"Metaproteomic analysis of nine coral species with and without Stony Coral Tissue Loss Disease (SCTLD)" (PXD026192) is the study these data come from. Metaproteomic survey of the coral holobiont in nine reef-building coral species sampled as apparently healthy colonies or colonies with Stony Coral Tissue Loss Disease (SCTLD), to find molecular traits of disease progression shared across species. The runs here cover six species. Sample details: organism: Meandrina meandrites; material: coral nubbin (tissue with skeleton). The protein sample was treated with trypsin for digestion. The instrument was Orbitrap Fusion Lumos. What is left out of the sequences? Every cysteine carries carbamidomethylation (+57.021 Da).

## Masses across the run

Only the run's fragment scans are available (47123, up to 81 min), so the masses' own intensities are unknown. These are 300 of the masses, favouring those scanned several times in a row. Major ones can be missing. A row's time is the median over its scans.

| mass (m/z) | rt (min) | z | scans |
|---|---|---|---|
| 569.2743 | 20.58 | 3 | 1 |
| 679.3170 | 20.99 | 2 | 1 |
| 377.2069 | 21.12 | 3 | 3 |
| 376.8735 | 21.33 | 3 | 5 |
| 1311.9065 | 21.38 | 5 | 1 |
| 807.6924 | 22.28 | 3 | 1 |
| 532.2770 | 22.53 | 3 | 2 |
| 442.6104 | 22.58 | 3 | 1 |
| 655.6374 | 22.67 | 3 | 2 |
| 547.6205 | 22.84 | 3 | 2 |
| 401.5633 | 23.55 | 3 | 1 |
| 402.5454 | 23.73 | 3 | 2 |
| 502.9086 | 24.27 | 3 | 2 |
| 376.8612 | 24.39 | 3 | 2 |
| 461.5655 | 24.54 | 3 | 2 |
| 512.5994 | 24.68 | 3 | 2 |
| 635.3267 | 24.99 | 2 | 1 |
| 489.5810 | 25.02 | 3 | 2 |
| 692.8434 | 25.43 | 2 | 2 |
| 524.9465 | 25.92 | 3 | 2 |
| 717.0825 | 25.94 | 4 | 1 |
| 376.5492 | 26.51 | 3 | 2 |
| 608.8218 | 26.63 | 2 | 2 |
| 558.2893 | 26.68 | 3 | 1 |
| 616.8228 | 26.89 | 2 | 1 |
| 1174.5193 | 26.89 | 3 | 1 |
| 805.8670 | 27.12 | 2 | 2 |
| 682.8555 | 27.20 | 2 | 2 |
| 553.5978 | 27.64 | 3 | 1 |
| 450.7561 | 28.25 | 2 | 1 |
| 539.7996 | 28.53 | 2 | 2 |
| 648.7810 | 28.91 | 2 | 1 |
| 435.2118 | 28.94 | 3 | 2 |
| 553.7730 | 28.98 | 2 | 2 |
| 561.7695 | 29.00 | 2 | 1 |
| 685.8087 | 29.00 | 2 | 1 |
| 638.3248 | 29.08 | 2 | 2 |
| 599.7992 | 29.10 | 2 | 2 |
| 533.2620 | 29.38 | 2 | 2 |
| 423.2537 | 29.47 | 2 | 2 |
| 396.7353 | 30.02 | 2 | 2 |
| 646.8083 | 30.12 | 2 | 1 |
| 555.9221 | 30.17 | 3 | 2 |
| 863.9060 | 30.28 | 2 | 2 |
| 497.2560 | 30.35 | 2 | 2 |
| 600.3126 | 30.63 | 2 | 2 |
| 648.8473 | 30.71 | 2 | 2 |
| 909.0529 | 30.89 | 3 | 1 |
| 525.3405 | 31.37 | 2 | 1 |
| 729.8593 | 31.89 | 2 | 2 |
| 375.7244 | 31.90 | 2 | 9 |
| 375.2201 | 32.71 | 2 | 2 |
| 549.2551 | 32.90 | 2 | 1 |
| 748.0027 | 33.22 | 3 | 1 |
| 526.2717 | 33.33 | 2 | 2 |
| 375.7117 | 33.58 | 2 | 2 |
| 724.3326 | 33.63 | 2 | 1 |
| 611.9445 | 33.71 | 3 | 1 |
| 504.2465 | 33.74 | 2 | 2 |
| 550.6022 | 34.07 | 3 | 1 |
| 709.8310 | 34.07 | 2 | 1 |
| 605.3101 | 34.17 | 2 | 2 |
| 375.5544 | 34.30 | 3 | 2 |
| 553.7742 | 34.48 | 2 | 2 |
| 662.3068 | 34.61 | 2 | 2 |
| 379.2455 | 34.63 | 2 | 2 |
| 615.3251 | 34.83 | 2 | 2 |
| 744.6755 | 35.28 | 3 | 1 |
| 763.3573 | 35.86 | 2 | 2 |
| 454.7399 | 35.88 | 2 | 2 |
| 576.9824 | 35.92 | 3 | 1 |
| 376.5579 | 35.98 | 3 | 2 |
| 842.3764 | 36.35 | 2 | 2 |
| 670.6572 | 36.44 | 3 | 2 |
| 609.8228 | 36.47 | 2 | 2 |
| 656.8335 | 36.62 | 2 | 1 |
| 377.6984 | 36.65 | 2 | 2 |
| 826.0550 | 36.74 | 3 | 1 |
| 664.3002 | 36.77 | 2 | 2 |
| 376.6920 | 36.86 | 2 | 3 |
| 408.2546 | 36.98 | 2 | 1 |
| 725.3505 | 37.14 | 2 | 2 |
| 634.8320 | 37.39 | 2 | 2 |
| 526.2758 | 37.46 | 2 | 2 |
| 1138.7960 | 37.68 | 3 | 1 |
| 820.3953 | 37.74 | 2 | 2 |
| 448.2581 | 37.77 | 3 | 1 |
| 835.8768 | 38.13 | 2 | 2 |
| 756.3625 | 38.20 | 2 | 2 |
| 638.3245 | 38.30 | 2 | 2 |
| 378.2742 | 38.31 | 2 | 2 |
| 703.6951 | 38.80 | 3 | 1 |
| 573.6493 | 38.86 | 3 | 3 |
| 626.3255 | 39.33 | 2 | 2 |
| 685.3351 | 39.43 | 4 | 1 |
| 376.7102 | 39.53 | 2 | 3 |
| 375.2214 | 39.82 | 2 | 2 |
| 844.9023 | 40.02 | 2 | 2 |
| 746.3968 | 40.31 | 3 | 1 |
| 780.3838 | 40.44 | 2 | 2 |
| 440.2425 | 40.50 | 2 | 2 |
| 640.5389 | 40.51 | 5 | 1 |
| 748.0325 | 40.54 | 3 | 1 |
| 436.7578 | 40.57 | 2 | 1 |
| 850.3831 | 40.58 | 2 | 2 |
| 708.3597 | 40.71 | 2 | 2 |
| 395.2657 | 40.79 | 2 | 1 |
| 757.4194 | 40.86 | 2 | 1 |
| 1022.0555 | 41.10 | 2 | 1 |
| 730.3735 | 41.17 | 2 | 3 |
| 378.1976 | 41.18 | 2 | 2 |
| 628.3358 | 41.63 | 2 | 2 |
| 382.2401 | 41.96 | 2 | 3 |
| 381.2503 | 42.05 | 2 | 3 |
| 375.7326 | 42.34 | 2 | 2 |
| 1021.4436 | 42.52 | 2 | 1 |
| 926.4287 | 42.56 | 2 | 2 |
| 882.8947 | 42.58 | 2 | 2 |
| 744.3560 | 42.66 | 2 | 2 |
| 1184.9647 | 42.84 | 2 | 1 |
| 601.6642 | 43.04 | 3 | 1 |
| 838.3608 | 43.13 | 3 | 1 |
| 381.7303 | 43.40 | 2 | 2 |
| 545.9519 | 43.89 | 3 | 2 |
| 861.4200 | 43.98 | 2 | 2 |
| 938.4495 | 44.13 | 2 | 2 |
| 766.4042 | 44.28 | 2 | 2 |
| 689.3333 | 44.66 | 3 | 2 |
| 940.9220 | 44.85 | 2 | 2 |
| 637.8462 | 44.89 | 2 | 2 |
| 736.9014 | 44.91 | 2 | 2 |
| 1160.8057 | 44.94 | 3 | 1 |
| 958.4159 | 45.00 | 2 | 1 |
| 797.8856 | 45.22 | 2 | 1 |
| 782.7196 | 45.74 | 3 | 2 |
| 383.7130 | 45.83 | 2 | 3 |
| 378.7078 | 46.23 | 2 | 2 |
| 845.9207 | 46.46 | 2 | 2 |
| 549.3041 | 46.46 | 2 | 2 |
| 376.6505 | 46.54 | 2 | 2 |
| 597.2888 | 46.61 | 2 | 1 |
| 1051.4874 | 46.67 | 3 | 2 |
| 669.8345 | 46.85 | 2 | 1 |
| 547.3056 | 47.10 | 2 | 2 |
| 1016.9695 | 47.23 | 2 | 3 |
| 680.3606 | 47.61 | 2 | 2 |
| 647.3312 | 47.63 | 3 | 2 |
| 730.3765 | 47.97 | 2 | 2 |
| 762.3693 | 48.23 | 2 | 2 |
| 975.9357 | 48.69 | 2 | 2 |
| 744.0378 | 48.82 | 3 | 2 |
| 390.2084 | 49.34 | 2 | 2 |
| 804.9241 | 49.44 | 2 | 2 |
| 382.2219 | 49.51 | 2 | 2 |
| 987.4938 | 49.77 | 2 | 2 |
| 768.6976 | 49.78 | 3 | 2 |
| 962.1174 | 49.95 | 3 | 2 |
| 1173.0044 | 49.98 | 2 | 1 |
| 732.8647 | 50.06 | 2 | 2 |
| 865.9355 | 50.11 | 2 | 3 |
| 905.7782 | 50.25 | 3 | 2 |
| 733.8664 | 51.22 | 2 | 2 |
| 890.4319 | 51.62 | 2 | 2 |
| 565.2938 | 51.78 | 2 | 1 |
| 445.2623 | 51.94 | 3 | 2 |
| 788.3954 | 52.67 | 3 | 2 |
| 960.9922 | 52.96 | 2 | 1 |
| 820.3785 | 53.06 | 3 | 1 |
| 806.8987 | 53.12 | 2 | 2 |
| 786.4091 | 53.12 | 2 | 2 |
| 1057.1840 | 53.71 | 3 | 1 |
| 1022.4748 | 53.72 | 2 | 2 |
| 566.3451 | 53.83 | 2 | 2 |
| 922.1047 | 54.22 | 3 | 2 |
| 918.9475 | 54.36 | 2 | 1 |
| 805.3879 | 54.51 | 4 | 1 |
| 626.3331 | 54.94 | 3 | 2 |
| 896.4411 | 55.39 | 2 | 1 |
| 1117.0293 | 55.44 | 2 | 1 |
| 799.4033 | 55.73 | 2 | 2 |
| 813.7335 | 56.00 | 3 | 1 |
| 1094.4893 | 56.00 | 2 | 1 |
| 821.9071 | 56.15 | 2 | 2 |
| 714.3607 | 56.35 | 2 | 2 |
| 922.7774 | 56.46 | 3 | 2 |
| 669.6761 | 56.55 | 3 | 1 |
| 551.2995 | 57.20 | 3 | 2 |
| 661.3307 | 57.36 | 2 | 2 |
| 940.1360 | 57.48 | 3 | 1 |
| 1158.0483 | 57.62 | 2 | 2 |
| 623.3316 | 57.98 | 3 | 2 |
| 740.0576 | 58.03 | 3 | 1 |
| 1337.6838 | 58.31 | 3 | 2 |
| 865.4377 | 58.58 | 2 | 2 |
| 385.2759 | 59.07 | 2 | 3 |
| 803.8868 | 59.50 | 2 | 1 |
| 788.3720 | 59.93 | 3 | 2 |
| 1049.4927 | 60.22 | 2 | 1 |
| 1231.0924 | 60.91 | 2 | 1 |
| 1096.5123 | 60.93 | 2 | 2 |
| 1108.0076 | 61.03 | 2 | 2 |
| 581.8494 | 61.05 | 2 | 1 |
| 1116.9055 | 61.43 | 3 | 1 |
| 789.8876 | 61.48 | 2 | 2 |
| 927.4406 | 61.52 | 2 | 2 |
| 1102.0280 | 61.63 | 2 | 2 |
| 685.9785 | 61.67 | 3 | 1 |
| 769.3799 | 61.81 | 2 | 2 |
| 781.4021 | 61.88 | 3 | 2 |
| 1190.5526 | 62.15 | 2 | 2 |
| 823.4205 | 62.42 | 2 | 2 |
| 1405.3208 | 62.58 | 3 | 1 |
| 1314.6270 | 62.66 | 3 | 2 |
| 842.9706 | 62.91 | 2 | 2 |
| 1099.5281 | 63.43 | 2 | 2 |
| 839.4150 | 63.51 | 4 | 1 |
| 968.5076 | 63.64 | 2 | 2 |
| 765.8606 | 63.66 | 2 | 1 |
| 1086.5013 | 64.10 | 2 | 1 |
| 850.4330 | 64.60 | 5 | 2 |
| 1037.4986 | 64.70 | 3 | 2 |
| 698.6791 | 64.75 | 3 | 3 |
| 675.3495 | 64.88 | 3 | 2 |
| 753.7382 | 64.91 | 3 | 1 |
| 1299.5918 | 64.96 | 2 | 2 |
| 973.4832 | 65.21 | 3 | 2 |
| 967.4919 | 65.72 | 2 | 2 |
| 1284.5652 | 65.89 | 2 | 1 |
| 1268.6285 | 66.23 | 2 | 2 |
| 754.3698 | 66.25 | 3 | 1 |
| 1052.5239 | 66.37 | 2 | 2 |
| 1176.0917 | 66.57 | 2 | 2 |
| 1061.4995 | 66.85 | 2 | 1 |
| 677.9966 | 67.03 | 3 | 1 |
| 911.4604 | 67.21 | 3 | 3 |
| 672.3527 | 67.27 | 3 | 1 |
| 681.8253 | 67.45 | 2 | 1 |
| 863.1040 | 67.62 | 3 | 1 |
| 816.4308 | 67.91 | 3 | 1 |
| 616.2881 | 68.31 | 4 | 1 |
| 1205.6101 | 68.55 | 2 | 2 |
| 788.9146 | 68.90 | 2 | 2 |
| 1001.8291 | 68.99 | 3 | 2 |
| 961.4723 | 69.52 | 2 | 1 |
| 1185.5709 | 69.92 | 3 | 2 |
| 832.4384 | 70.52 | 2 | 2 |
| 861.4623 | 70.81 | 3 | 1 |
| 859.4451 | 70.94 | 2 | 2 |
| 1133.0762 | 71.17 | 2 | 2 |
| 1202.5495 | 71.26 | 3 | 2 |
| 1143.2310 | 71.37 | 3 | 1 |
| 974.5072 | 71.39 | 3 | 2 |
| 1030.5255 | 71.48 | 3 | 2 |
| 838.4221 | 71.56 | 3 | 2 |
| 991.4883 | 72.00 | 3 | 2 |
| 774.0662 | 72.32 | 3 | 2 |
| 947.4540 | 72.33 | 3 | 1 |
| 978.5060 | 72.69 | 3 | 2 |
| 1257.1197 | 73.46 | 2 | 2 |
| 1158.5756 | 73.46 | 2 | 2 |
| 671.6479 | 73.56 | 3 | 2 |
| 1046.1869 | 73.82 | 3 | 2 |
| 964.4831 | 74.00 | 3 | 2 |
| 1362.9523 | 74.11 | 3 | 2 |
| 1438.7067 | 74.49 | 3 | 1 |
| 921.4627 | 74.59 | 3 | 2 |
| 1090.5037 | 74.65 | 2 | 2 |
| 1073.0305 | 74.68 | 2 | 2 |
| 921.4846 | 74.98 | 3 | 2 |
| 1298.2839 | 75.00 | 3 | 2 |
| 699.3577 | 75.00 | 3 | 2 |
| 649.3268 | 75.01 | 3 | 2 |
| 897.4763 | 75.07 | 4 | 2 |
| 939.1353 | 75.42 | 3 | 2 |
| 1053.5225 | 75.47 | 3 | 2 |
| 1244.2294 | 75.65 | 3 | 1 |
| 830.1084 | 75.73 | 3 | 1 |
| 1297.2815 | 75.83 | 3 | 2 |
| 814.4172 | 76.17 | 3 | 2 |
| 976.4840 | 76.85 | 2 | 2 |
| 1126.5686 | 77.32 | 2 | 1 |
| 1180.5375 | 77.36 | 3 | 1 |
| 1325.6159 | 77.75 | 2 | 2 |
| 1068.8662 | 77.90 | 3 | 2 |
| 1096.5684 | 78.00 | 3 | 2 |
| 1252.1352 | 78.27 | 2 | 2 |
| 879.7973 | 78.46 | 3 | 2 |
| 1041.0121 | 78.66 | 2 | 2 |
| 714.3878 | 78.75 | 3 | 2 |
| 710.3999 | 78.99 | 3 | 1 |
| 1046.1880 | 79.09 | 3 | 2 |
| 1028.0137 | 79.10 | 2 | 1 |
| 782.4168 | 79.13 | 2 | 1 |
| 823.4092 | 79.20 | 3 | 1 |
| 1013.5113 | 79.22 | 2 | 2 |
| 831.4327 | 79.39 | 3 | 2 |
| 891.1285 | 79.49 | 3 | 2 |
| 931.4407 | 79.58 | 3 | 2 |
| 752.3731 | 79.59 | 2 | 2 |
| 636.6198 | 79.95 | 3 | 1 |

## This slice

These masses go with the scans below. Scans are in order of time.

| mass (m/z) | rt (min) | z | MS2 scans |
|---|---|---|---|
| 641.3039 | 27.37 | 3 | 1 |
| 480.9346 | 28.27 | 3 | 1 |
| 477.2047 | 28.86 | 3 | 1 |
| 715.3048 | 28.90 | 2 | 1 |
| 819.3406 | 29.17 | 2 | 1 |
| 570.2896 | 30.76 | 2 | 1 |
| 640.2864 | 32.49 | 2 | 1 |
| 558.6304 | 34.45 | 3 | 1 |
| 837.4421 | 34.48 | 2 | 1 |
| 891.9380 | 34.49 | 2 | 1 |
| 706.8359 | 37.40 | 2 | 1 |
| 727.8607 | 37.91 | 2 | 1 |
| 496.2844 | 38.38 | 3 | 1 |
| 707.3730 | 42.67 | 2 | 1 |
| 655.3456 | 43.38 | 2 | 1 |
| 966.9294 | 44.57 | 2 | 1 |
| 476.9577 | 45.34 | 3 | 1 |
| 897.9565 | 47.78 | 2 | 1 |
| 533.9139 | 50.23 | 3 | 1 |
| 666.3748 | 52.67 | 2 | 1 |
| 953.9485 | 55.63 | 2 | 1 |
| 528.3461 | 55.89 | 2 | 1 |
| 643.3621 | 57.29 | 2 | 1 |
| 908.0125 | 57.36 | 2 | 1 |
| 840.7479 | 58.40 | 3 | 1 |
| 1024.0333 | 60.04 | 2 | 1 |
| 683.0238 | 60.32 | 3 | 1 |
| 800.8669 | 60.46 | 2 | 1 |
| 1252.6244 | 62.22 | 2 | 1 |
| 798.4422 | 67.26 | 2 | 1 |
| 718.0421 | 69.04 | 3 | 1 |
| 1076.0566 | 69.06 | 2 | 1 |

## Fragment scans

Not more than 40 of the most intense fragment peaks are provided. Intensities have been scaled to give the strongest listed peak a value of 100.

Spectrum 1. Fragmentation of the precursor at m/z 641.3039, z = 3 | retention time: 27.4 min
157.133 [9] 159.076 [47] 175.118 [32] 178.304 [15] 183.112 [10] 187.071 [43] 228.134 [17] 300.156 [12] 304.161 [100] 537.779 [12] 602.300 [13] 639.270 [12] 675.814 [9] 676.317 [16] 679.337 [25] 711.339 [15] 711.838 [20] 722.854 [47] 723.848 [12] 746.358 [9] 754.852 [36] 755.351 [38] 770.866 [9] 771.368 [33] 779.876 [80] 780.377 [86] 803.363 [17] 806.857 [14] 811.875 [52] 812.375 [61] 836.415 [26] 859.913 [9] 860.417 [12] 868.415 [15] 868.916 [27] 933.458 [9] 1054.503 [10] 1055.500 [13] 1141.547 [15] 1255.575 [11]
Proposed sequence: not identified

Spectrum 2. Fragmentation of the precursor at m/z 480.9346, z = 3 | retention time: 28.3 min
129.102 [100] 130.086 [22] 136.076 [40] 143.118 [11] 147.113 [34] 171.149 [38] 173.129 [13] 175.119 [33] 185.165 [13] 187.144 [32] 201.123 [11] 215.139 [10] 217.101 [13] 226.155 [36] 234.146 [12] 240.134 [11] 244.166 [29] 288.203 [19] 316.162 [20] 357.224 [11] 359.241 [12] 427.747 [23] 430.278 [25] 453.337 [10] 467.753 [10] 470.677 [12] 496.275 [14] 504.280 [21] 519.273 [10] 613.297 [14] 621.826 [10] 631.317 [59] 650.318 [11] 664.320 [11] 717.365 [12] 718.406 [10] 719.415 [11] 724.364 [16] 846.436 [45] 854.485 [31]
Proposed sequence: VVGNPKPVTEWSK [highly likely, 90%]
Explained peaks:
129.102 y1-H2O
846.436 y7
171.149 a2
147.113 y1
130.086 y1-NH3
234.146 y2
650.318 y5
621.826 y11 2+

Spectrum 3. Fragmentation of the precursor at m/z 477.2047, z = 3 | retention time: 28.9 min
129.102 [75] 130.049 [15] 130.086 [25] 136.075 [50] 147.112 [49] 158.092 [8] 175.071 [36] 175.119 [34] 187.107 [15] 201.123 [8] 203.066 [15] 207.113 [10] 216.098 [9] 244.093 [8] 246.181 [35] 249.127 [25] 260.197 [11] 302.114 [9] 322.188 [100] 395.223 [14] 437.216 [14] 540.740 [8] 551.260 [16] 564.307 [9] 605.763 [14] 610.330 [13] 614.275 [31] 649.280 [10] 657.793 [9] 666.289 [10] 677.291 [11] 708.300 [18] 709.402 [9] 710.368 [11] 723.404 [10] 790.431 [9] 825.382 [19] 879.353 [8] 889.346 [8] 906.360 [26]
Proposed sequence: DSFREEDNDFR [almost certain, 99%]
Explained peaks:
322.188 y2
175.071 a2
175.119 y1
614.275 y9 2+
906.360 y7-H2O
551.260 y4
203.066 b2
437.216 y3
605.763 y9-NH3 2+
666.289 y5
649.280 y10-NH3 2+
657.793 y10 2+
540.740 y8 2+
879.353 b7
158.092 y1-NH3

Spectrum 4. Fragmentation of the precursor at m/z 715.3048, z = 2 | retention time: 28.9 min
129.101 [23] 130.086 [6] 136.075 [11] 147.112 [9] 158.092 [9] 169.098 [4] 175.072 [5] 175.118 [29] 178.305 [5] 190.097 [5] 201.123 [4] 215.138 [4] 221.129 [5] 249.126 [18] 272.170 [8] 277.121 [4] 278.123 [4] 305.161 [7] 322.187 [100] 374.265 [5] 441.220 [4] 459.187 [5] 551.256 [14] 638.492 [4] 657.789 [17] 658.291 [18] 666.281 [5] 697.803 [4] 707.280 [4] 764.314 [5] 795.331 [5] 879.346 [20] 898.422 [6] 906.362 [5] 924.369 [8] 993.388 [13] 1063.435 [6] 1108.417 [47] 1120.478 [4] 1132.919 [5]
Same neutral mass as scan 3, in a different charge state and at about the same time. Shared peaks include scan 3's b7, y1, y2, y4, y5 and y10 2+.
Proposed sequence: DSFREEDNDFR [almost certain, 99%]
Explained peaks:
322.187 y2
1108.417 b9
175.118 y1
879.346 b7
658.291 y10 2+ isotope
657.789 y10 2+
551.256 y4
993.388 b8
158.092 y1-NH3
924.369 y7
305.161 y2-NH3
1063.435 y8-NH3
795.331 y6
906.362 y7-H2O
175.072 a2
666.281 y5
764.314 b6

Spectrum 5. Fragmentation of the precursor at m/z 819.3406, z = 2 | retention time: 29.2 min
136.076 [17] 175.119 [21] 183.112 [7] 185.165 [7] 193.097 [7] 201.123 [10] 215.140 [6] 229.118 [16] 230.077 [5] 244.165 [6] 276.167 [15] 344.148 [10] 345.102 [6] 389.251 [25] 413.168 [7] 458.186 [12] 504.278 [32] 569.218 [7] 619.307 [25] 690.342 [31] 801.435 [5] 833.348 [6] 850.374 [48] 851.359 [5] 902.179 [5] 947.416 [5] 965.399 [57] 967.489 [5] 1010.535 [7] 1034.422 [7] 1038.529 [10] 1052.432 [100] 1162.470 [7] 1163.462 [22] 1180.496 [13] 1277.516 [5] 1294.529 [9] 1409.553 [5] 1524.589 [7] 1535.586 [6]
Proposed sequence: none found

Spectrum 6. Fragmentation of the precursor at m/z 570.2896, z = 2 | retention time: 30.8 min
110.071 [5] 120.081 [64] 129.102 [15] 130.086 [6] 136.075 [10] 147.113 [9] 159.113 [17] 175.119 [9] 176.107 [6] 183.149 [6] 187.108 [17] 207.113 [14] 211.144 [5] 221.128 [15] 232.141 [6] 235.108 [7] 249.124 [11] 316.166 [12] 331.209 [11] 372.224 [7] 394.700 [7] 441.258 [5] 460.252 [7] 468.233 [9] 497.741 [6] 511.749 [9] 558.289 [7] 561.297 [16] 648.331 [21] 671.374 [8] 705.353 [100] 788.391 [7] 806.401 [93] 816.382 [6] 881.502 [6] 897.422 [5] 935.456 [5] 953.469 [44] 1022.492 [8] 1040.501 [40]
Proposed sequence: VSFTGSTEVGR [almost certain, 99%]
Explained peaks:
705.353 y7
806.401 y8
120.081 imm(F)
953.469 y9
1040.501 y10
648.331 y6
187.108 b2
159.113 a2
561.297 y5
221.128 internal FT-CO
207.113 internal SF-CO
316.166 b3-H2O
331.209 y3
249.124 internal FT
511.749 y10-H2O 2+
175.119 y1
468.233 y9-H2O 2+
1022.492 y10-H2O
460.252 y4
788.391 y8-H2O
394.700 y8-H2O 2+
235.108 internal SF
232.141 y2
935.456 y9-H2O

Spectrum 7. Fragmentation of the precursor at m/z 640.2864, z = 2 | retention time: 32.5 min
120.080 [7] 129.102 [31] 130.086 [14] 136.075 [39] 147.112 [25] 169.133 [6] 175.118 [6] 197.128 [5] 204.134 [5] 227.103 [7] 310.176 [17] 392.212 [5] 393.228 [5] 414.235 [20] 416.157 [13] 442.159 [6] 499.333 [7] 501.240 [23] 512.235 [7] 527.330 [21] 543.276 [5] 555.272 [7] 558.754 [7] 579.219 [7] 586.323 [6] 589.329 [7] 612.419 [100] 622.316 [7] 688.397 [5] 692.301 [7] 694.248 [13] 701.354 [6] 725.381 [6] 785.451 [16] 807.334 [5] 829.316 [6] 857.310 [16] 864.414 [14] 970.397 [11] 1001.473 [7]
Proposed sequence: YDHYDYLYK [almost certain, 99%]
Explained peaks:
136.075 imm(Y)
129.102 y1-H2O
147.112 y1
501.240 y7 2+
310.176 y2
857.310 b6
864.414 y6
130.086 y1-NH3
416.157 b3
694.248 b5
970.397 b7
558.754 y8 2+
579.219 b4
1001.473 y7
586.323 y4
829.316 a6
442.159 internal YDY
701.354 y5

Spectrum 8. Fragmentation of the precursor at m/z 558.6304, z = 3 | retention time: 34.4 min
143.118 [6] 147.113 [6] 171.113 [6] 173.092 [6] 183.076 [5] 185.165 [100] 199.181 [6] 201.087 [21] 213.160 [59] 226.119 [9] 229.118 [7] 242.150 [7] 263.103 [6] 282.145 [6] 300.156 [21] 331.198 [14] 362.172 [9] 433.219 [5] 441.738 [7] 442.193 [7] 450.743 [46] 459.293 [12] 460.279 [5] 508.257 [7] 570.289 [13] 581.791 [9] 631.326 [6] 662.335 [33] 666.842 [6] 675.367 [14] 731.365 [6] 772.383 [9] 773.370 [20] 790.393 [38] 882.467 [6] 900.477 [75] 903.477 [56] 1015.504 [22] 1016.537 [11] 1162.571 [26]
Proposed sequence: LVEAVFDPQTDKPSK [almost certain, 99%]
Explained peaks:
185.165 a2
900.477 y8
213.160 b2
450.743 y8 2+
1162.571 y10
1015.504 y9
201.087 internal EA
300.156 internal VEA
675.367 y6
331.198 y3
570.289 internal PQTDK
459.293 y4
772.383 y14-NH3 2+
226.119 internal PQ
581.791 y10 2+
362.172 internal VFD
442.193 internal DPQT
508.257 y9 2+
441.738 y8-H2O 2+
229.118 internal VE
263.103 internal FD
666.842 y12 2+
143.118 internal AV-CO
631.326 y11 2+
147.113 y1
731.365 y13 2+
282.145 internal VEA-H2O
173.092 internal EA-CO
882.467 y8-H2O
171.113 internal AV
183.076 internal EA-H2O
Likely interfering peptide: VLIQSDELAK, 2+, precursor 558.32. Ions: y4 460.279, y6 662.335, y7 790.393, y8 903.477

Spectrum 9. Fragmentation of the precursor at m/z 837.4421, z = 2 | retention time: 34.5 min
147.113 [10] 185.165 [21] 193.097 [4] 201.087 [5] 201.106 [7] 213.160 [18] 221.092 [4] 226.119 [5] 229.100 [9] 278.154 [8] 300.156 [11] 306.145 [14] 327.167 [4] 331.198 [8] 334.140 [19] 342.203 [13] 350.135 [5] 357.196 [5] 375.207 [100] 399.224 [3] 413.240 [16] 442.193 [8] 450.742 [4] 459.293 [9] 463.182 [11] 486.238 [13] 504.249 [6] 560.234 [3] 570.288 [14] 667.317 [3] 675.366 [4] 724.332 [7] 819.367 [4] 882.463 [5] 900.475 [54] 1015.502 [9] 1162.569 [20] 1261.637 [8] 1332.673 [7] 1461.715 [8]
The same neutral mass as scan 8, at another charge and at about the same time. The peaks in common include scan 8's y1, y3, y4, y6, y8, y8 2+, y9 and y10.
Proposed sequence: LVEAVFDPQTDKPSK [almost certain, 99%]
Explained peaks:
900.475 y8
185.165 a2
1162.569 y10
213.160 b2
413.240 b4
570.288 internal PQTDK
342.203 b3
300.156 internal VEA
147.113 y1
459.293 y4
1015.502 y9
331.198 y3
1261.637 y11
442.193 internal DPQT
1461.715 y13
1332.673 y12
226.119 internal PQ
201.087 internal EA
882.463 y8-H2O
327.167 internal PQT
450.742 y8 2+
675.366 y6
399.224 internal VEAV

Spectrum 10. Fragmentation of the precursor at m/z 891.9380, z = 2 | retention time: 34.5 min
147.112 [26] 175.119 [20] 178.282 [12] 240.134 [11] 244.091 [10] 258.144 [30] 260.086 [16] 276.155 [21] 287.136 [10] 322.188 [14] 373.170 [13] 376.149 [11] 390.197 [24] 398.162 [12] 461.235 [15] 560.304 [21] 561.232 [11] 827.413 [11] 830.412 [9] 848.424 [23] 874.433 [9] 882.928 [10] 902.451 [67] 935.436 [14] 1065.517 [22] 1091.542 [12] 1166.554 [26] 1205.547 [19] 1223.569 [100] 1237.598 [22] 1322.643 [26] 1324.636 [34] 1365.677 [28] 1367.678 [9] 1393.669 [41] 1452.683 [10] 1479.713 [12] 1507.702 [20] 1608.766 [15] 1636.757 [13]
Proposed sequence: EGTQYLRPYDVANEK [almost certain, 99%]
Explained peaks:
1223.569 b10
1393.669 b12
258.144 y2-H2O
1365.677 a12
147.112 y1
1322.643 b11
390.197 y3
848.424 b7
276.155 y2
560.304 y5
1507.702 b13
1205.547 b10-H2O
1608.766 a14
461.235 y4
935.436 y8
1636.757 b14
373.170 y3-NH3
1479.713 a13
1091.542 y9
398.162 b4-H2O
376.149 internal PYD
827.413 y14 2+
561.232 b5-H2O
882.928 p-H2O 2+
244.091 internal NE
287.136 internal GTQ
830.412 b7-H2O
1367.678 y11

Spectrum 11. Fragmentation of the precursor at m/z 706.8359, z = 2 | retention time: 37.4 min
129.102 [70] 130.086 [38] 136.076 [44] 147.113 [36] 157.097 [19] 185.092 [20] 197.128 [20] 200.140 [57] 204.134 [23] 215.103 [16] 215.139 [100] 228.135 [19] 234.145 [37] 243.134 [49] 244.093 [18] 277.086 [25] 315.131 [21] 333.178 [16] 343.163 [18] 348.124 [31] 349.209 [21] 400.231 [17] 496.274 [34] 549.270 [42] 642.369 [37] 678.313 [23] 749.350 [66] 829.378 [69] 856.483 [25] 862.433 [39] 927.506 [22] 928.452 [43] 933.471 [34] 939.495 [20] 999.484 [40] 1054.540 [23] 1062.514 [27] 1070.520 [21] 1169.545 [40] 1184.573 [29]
Proposed sequence: VDQAAVGFEYEGK [almost certain, 99%]
Explained peaks:
129.102 y1-H2O
829.378 y7
136.076 imm(Y)
928.452 y8
999.484 y9
130.086 y1-NH3
147.113 y1
204.134 y2
1070.520 y10
315.131 internal DQA
228.135 internal AVG
343.163 b3
333.178 y3
215.103 b2

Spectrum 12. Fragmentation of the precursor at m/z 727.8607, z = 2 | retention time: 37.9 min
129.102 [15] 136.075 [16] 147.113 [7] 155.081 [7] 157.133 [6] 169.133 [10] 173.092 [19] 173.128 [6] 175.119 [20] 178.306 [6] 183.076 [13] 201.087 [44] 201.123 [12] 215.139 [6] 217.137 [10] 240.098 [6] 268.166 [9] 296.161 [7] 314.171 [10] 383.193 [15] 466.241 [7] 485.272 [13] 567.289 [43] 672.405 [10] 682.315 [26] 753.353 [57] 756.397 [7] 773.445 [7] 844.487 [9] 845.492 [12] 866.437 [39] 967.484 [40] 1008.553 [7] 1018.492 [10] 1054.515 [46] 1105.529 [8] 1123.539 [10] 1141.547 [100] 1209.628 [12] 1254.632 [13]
Proposed sequence: EAISSTLADTYQR [almost certain, 99%]
Explained peaks:
1141.547 y10
753.353 y6
1054.515 y9
201.087 b2
567.289 y4
967.484 y8
866.437 y7
682.315 y5
175.119 y1
173.092 a2
136.075 imm(Y)
383.193 b4-H2O
1254.632 y11
183.076 b2-H2O
201.123 internal IS
1123.539 y10-H2O
314.171 b3
466.241 y3
296.161 b3-H2O
215.139 internal TL
173.128 internal IS-CO

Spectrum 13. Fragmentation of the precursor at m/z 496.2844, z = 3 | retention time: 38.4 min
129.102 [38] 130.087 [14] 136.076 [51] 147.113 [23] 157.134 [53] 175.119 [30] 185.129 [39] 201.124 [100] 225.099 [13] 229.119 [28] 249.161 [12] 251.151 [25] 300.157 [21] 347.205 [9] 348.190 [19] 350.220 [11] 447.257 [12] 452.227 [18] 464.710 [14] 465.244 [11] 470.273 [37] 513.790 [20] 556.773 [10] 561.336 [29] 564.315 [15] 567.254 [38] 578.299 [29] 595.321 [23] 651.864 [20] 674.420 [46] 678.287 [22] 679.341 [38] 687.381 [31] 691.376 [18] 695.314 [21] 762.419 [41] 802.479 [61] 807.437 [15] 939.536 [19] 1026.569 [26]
Proposed sequence: IALYSHQLTITAR [almost certain, 99%]
Explained peaks:
802.479 y7
157.134 a2
136.076 imm(Y)
674.420 y6
185.129 b2
470.273 y8 2+
687.381 y12 2+
175.119 y1
561.336 y5
1026.569 y9
595.321 y10 2+
513.790 y9 2+
651.864 y11 2+
348.190 internal ALY
939.536 y8
225.099 internal SH
347.205 y3

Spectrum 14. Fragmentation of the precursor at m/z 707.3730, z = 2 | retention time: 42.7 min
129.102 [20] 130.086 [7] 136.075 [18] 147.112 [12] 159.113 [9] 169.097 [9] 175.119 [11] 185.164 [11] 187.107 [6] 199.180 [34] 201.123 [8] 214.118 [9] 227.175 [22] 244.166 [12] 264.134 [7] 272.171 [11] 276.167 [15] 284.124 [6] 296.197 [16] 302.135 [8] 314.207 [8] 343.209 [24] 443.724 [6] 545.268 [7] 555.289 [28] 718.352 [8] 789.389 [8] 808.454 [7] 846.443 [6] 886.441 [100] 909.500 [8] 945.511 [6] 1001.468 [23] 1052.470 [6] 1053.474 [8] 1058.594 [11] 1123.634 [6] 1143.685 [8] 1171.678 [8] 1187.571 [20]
Proposed sequence: LLSVDPAYPDAPR [almost certain, 99%]
Explained peaks:
886.441 y8
199.180 a2
555.289 y5
343.209 y3
1001.468 y9
227.175 b2
1187.571 y11
136.075 imm(Y)
296.197 b3-H2O
175.119 y1
272.171 y2
169.097 internal PA
159.113 internal SV-CO
718.352 y6
302.135 internal SVD
314.207 b3
201.123 internal LS
789.389 y7
443.724 y8 2+
187.107 internal SV
284.124 internal DPA

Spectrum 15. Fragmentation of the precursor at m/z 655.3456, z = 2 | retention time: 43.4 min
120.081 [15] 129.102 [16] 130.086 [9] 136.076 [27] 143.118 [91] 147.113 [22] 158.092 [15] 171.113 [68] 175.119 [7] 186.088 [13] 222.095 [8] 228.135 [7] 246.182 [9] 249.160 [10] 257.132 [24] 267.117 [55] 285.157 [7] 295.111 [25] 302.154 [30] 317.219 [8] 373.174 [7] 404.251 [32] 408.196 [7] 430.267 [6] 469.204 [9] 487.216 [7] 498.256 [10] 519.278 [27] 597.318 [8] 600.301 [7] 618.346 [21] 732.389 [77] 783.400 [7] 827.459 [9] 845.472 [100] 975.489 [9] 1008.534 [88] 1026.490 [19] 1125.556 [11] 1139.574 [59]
Proposed sequence: AVMYLNVDSAVK [almost certain, 99%]
Explained peaks:
845.472 y8
143.118 a2
1008.534 y9
732.389 y7
171.113 b2
1139.574 y10
267.117 internal MY-CO
404.251 y4
302.154 b3
519.278 y5
136.076 imm(Y)
295.111 internal MY
147.113 y1
618.346 y6
129.102 y1-H2O
130.086 y1-NH3
246.182 y2
827.459 y8-H2O
317.219 y3
408.196 internal MYL
228.135 internal LN
373.174 internal VDSA

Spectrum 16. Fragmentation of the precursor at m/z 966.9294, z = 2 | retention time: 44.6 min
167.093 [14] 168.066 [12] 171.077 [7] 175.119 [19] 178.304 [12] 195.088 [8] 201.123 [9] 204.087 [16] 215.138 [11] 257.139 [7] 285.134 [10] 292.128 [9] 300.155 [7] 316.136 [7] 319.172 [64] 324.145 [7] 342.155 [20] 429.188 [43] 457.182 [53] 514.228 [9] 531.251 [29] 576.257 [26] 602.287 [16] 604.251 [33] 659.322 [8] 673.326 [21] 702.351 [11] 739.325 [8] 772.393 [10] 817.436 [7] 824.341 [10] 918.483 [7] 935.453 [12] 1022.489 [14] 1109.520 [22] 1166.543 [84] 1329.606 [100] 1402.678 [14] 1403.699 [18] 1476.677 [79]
Proposed sequence: DFGHFYGSSYVAAPDGSR [almost certain, 99%]
Explained peaks:
1329.606 y13
1166.543 y12
1476.677 y14
319.172 y3
457.182 b4
429.188 a4
604.251 b5
531.251 y5
576.257 a5
1109.520 y11
673.326 y7
342.155 internal FGH
175.119 y1
602.287 y6
1022.489 y10
167.093 internal GH-CO
935.453 y9
772.393 y8
824.341 b7
285.134 internal HF
292.128 a3
514.228 y5-NH3
195.088 internal GH
257.139 internal HF-CO

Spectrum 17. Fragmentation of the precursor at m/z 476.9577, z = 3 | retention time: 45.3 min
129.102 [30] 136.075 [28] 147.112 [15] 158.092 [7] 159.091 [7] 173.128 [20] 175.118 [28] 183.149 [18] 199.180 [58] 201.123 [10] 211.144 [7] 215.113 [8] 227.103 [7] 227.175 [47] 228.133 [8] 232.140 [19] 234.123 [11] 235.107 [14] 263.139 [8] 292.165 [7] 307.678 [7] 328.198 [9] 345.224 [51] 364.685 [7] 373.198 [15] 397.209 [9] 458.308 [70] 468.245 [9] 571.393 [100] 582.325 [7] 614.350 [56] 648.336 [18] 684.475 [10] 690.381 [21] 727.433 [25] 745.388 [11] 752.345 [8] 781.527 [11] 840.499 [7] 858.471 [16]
Proposed sequence: SFPVNLSILLGIR [highly likely, 95%]
Explained peaks:
571.393 y5
458.308 y4
345.224 y3
175.118 y1
858.471 b8
235.107 b2
745.388 b7
684.475 y6
328.198 y3-NH3
158.092 y1-NH3

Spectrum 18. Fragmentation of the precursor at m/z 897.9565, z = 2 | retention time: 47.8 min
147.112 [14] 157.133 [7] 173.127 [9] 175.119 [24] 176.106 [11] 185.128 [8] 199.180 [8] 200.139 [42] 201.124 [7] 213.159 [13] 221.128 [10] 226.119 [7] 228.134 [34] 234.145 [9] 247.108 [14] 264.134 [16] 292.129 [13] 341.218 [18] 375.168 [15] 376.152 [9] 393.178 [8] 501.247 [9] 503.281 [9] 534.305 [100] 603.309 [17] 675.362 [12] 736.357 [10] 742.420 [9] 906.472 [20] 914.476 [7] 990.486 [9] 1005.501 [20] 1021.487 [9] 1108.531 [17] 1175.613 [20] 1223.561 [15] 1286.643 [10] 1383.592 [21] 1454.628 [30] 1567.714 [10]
Proposed sequence: QYTVQGICAVNDVISK [almost certain, 99%]
Explained peaks:
1005.501 y9
1175.613 y11
264.134 a2
375.168 b3-H2O
147.112 y1
292.129 b2
675.362 y6
1286.643 y12-NH3
234.145 y2
1021.487 b9
376.152 b3-NH3
393.178 b3

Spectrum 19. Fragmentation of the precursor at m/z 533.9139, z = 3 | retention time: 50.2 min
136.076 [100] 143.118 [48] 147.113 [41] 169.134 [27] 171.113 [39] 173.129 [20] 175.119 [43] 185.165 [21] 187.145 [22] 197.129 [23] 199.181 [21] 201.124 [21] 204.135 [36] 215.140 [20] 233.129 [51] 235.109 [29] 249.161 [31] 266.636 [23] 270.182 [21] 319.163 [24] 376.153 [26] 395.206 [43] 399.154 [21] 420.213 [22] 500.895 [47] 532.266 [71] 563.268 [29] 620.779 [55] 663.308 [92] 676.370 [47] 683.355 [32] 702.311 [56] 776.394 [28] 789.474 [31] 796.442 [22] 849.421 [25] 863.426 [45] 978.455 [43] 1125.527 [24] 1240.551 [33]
Proposed sequence: VPYDFDSIMHYGR [almost certain, 99%]
Explained peaks:
136.076 imm(Y)
663.308 y5
532.266 y4
702.311 y11 2+
620.779 y10 2+
500.895 y12 3+
863.426 y7
175.119 y1
978.455 y8
395.206 y3
1240.551 y10
563.268 y9 2+
776.394 y6
169.134 a2
376.153 internal PYD
1125.527 y9
197.129 b2
266.636 y4 2+
201.124 internal SI
173.129 internal SI-CO

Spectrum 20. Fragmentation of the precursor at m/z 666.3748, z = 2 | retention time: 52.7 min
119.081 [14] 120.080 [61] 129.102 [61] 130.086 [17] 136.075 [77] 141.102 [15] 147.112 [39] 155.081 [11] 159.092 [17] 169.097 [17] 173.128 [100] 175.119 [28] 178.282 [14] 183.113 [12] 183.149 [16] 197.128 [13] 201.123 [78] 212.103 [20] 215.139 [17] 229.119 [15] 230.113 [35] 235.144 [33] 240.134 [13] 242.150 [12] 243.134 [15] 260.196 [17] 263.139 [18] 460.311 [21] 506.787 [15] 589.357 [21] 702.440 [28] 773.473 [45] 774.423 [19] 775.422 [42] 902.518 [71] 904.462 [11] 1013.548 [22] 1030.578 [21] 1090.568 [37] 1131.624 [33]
Proposed sequence: SLTQEALETVLK [almost certain, 99%]
Explained peaks:
173.128 a2
201.123 b2
902.518 y8
129.102 y1-H2O
773.473 y7
147.112 y1
230.113 internal TQ
1131.624 y10
702.440 y6
1013.548 y9-NH3
589.357 y5
460.311 y4
1030.578 y9
212.103 internal TQ-H2O
260.196 y2
130.086 y1-NH3
215.139 internal LT
243.134 internal LE
506.787 y9-H2O 2+
197.128 internal LT-H2O
183.113 b2-H2O

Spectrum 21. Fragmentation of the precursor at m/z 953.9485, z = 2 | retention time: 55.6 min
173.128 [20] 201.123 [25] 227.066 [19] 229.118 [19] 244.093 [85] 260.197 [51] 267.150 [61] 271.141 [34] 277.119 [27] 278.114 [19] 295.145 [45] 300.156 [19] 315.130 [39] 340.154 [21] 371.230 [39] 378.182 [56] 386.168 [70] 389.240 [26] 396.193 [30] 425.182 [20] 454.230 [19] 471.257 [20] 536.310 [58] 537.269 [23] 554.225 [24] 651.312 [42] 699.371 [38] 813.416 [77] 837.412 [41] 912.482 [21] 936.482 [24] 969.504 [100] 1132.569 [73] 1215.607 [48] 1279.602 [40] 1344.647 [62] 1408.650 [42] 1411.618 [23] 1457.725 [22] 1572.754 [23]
Proposed sequence: none found

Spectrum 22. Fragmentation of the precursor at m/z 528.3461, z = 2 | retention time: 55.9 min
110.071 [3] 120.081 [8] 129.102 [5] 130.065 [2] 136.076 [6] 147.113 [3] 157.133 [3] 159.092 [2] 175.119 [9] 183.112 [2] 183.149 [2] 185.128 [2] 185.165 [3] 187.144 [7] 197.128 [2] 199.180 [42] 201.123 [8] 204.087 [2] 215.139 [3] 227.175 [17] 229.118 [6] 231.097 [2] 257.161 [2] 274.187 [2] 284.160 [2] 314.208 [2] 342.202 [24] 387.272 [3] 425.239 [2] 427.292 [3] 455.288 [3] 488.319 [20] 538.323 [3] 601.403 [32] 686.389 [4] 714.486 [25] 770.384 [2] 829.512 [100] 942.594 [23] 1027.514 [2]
Proposed sequence: ILDLITIVR [almost certain, 99%]
Explained peaks:
829.512 y7
199.180 a2
601.403 y5
714.486 y6
342.202 b3
942.594 y8
488.319 y4
227.175 b2
175.119 y1
201.123 internal LD-CO
187.144 internal IT-CO
229.118 internal LD
427.292 a4
215.139 internal IT
387.272 y3
455.288 b4
197.128 internal IT-H2O
257.161 y2-NH3
274.187 y2
314.208 a3

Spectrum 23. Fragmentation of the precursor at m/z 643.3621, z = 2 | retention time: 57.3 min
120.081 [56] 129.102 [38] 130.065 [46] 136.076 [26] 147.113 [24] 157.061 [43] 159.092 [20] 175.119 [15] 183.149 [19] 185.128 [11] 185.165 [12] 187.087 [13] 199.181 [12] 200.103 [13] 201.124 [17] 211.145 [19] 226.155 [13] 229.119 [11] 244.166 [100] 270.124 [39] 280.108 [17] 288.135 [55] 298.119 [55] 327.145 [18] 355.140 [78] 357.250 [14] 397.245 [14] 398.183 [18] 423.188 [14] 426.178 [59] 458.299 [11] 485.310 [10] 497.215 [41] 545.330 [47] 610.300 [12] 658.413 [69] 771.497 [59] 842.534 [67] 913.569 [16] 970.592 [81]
Proposed sequence: EWGAALLSTLPK [almost certain, 99%]
Explained peaks:
244.166 y2
970.592 y10
355.140 b3-H2O
658.413 y6
842.534 y8
771.497 y7
426.178 b4-H2O
298.119 b2-H2O
288.135 a2
545.330 y5
497.215 b5-H2O
129.102 y1-H2O
147.113 y1
159.092 imm(W)
183.149 internal LP-CO
211.145 internal LP
201.124 internal LS
913.569 y9
357.250 y3
200.103 internal GAA
226.155 y2-H2O
610.300 b6-H2O
458.299 y4
185.128 internal AL

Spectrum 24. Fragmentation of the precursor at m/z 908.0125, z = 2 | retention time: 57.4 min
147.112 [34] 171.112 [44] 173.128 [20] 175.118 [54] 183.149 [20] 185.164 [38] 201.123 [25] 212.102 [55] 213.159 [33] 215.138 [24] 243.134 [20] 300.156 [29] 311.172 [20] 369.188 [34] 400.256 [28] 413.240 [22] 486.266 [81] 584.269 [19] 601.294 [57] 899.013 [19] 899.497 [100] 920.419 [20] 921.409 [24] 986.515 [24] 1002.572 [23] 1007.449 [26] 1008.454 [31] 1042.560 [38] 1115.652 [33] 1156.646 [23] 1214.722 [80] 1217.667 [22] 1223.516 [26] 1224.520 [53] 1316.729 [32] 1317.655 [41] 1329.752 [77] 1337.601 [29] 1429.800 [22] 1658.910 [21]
Proposed sequence: RITDDVIASFVVLPNR [almost certain, 99%]
Explained peaks:
899.497 p-NH3 2+
486.266 b4
1214.722 y11
1329.752 y12
601.294 b5
212.102 internal PN
175.118 y1
185.164 internal VI-CO
369.188 y3-NH3
213.159 internal VI
1115.652 y10
1316.729 b12
215.138 internal IT
1002.572 y9
1429.800 b13
1658.910 y15
899.013 p-H2O 2+
584.269 b5-NH3

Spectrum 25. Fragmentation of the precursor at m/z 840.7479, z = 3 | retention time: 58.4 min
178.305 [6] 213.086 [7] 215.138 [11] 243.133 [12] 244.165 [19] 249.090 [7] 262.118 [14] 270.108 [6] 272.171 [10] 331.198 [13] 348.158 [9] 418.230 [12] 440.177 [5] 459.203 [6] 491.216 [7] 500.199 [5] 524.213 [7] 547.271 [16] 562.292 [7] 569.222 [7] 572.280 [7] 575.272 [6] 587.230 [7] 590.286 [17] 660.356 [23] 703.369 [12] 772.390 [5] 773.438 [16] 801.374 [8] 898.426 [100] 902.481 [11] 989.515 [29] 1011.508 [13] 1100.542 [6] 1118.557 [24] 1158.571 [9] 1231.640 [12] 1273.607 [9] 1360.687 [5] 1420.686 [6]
Proposed sequence: LETM[+15.9949]VISPDGTELDSEIIETSPK [highly likely, 90%]
Explained peaks:
1118.557 y10
244.165 y2
590.286 b5
331.198 y3
1231.640 y11
243.133 b2
703.369 b6
215.138 a2
348.158 internal TM[+15.9949]V
572.280 b5-H2O
562.292 a5
491.216 b4
270.108 internal PDG
1100.542 y10-H2O
1360.687 y12
772.390 b7-H2O
500.199 internal PDGTE

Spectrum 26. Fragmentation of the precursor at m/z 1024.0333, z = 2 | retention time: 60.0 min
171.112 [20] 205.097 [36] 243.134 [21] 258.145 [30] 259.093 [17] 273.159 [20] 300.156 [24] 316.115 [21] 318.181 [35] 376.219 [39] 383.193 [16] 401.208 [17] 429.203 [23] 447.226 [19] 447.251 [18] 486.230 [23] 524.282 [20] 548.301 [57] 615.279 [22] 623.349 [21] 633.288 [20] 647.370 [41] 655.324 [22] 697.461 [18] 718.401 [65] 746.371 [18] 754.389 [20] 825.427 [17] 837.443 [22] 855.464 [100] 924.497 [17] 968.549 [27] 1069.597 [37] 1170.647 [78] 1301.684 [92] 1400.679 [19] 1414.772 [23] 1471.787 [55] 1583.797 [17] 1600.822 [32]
Proposed sequence: FGIEEGLMTTIHAVTATQK [almost certain, 99%]
Explained peaks:
855.464 y8
1301.684 y12
1170.647 y11
718.401 y7
548.301 y5
1471.787 y14
647.370 y6
376.219 y3
1069.597 y10
205.097 b2
318.181 b3
258.145 y2-NH3
968.549 y9
300.156 internal GIE
1414.772 y13
615.279 b6-H2O
837.443 y8-H2O
243.134 internal IE
316.115 internal EEG
633.288 b6
171.112 internal GI
1400.679 b13
447.226 b4
447.251 y4
746.371 b7
1583.797 y15-NH3
259.093 internal EE

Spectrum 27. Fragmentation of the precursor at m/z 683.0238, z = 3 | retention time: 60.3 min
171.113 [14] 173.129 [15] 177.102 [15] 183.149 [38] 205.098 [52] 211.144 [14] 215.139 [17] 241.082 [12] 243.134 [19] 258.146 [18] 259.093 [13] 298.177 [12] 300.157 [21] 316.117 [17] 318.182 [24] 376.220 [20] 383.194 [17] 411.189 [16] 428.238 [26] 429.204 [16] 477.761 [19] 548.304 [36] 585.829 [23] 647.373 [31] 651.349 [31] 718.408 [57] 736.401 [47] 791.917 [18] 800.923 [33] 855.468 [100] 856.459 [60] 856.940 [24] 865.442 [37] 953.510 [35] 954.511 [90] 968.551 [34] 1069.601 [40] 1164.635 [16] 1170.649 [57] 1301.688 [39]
Same neutral mass as scan 26, in a different charge state and at about the same time. Shared peaks include scan 26's y5, y6, y7, y8, y9, y10, y11 and y12.
Proposed sequence: FGIEEGLMTTIHAVTATQK [almost certain, 99%]
Explained peaks:
855.468 y8
1170.649 y11
718.408 y7
205.098 b2
736.401 y14 2+
1069.601 y10
1301.688 y12
865.442 y16 2+
548.304 y5
968.551 y9
800.923 y15 2+
651.349 y12 2+
647.373 y6
428.238 y8 2+
318.182 b3
585.829 y11 2+
300.157 internal GIE
376.220 y3
243.134 internal IE
791.917 y15-H2O 2+
258.146 y2-NH3
316.117 internal EEG
215.139 internal TI
177.102 a2
171.113 internal GI
259.093 internal EE
241.082 internal EE-H2O

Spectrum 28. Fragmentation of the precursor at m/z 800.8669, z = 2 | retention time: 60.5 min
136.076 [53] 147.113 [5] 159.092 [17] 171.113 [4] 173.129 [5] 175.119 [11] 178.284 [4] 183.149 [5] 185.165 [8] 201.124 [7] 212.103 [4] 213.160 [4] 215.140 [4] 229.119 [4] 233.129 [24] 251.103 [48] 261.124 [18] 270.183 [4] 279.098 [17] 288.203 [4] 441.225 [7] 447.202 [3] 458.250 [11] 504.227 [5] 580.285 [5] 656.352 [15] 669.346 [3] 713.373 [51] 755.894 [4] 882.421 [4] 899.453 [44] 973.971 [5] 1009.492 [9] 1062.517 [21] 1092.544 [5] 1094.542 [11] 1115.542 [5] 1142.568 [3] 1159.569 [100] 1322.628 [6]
Proposed sequence: DYYPYWGPTPWR [almost certain, 99%]
Explained peaks:
1159.569 y9
136.076 imm(Y)
713.373 y6
251.103 a2
899.453 y7
233.129 internal YP-CO
1062.517 y8
261.124 internal YP
279.098 b2
159.092 imm(W)
656.352 y5
175.119 y1
458.250 y3
441.225 y3-NH3
1322.628 y10
504.227 internal PYWG
580.285 y9 2+
882.421 y7-NH3
447.202 internal PYW

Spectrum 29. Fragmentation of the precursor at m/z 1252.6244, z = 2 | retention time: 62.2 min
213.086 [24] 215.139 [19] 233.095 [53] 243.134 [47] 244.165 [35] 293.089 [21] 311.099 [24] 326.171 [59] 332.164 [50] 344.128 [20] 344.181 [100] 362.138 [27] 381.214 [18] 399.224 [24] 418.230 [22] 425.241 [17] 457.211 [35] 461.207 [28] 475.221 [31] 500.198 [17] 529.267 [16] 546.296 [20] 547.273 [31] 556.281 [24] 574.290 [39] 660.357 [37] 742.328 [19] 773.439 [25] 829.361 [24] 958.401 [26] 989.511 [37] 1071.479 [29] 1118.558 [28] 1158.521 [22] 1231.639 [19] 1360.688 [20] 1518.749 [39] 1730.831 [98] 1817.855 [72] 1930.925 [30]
Relative to scan 25, the neutral mass is about 15.99 Da lighter. Shared peaks include that scan's b2, y2, y10, y11 and y12. Shifted by that mass: scan 25's b4 to 475.221, b5 to 574.290.
Proposed sequence: LETMVISPDGTELDSEIIETSPK [almost certain, 99%]
Explained peaks:
344.181 b3
1730.831 y16
1817.855 y17
326.171 b3-H2O
233.095 internal TM
332.164 internal TMV
243.134 b2
574.290 b5
1518.749 y14
457.211 b4-H2O
244.165 y2
475.221 b4
1118.558 y10
461.207 internal ETMV
362.138 internal ETM
556.281 b5-H2O
213.086 internal PD
1360.688 y12
344.128 internal ETM-H2O
546.296 a5
1231.639 y11
215.139 a2
500.198 internal PDGTE

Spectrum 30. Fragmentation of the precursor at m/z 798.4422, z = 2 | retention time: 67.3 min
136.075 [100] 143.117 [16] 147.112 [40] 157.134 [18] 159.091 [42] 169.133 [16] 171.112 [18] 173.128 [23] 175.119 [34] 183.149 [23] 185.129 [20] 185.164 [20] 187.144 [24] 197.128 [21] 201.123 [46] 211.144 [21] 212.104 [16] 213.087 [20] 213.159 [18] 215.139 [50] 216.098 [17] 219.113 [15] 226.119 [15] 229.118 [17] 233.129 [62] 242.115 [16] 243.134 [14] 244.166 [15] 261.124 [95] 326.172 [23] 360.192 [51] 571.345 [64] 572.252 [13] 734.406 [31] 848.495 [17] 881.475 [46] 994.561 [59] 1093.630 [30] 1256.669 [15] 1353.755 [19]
Proposed sequence: EIPYVLFYPDLVK [almost certain, 99%]
Explained peaks:
136.075 imm(Y)
571.345 y5
994.561 y8
360.192 internal PYV
215.139 a2
881.475 y7
147.112 y1
734.406 y6
1093.630 y9
326.172 internal PDL
1353.755 y11
243.134 b2

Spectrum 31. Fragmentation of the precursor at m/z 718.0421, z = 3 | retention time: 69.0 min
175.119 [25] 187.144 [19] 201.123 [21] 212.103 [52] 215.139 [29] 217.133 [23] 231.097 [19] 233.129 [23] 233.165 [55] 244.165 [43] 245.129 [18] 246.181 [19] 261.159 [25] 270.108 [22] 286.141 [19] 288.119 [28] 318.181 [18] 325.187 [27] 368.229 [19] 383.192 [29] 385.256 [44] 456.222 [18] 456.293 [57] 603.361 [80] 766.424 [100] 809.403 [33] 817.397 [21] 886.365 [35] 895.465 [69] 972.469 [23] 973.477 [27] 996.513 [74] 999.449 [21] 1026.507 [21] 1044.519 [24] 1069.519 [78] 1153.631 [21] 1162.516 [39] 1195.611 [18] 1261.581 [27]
Proposed sequence: ETLGLPFPNLPYYIDGDVK as its M+1 isotope [highly likely, 85%]
Explained peaks:
1069.519 y9
895.465 y16-H2O 2+
809.403 y7
383.192 b4-H2O
973.477 y8 isotope
972.469 y8
231.097 b2
246.181 y2

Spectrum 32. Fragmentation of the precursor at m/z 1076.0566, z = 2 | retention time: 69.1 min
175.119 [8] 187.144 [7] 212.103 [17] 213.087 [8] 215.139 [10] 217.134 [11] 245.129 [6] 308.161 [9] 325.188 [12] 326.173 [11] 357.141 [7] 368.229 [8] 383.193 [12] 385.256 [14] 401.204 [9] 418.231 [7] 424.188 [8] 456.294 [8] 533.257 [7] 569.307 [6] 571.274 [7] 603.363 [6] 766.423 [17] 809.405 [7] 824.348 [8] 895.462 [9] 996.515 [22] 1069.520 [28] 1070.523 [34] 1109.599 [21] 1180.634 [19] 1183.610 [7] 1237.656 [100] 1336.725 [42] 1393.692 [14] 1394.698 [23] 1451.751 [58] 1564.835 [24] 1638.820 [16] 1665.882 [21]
Proposed sequence: ETLGLPFPNLPYYIDGDVK [highly likely, 90%]
Explained peaks:
1070.523 y9 isotope
1069.520 y9
1393.692 y12
383.193 b4-H2O
326.173 b3-H2O
401.204 b4
895.462 y16-H2O 2+
213.087 b2-H2O
418.231 y4
533.257 y5
809.405 y7

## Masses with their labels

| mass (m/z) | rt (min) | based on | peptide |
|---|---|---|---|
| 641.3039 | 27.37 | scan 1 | unlabelled |
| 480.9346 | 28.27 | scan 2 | VVGNPKPVTEWSK |
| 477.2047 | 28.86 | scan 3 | DSFREEDNDFR |
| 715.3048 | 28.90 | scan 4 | DSFREEDNDFR |
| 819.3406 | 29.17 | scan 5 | unlabelled |
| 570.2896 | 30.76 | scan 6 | VSFTGSTEVGR |
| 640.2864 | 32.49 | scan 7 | YDHYDYLYK |
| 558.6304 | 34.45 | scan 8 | LVEAVFDPQTDKPSK |
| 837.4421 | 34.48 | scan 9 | LVEAVFDPQTDKPSK |
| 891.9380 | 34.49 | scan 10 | EGTQYLRPYDVANEK |
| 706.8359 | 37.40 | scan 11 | VDQAAVGFEYEGK |
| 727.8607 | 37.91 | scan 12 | EAISSTLADTYQR |
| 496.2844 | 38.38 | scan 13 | IALYSHQLTITAR |
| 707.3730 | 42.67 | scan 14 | LLSVDPAYPDAPR |
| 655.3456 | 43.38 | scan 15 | AVMYLNVDSAVK |
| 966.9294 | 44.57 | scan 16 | DFGHFYGSSYVAAPDGSR |
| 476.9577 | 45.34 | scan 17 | SFPVNLSILLGIR |
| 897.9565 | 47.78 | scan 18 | QYTVQGICAVNDVISK |
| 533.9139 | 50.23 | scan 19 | VPYDFDSIMHYGR |
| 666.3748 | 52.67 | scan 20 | SLTQEALETVLK |
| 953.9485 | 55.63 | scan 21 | unlabelled |
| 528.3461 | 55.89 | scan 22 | ILDLITIVR |
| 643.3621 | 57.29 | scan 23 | EWGAALLSTLPK |
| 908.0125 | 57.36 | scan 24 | RITDDVIASFVVLPNR |
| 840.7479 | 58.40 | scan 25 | LETM[+15.9949]VISPDGTELDSEIIETSPK |
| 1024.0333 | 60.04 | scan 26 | FGIEEGLMTTIHAVTATQK |
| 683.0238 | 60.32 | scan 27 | FGIEEGLMTTIHAVTATQK |
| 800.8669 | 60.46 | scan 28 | DYYPYWGPTPWR |
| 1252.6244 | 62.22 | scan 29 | LETMVISPDGTELDSEIIETSPK |
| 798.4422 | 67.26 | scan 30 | EIPYVLFYPDLVK |
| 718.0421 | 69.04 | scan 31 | ETLGLPFPNLPYYIDGDVK as its M+1 isotope |
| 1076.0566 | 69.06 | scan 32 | ETLGLPFPNLPYYIDGDVK |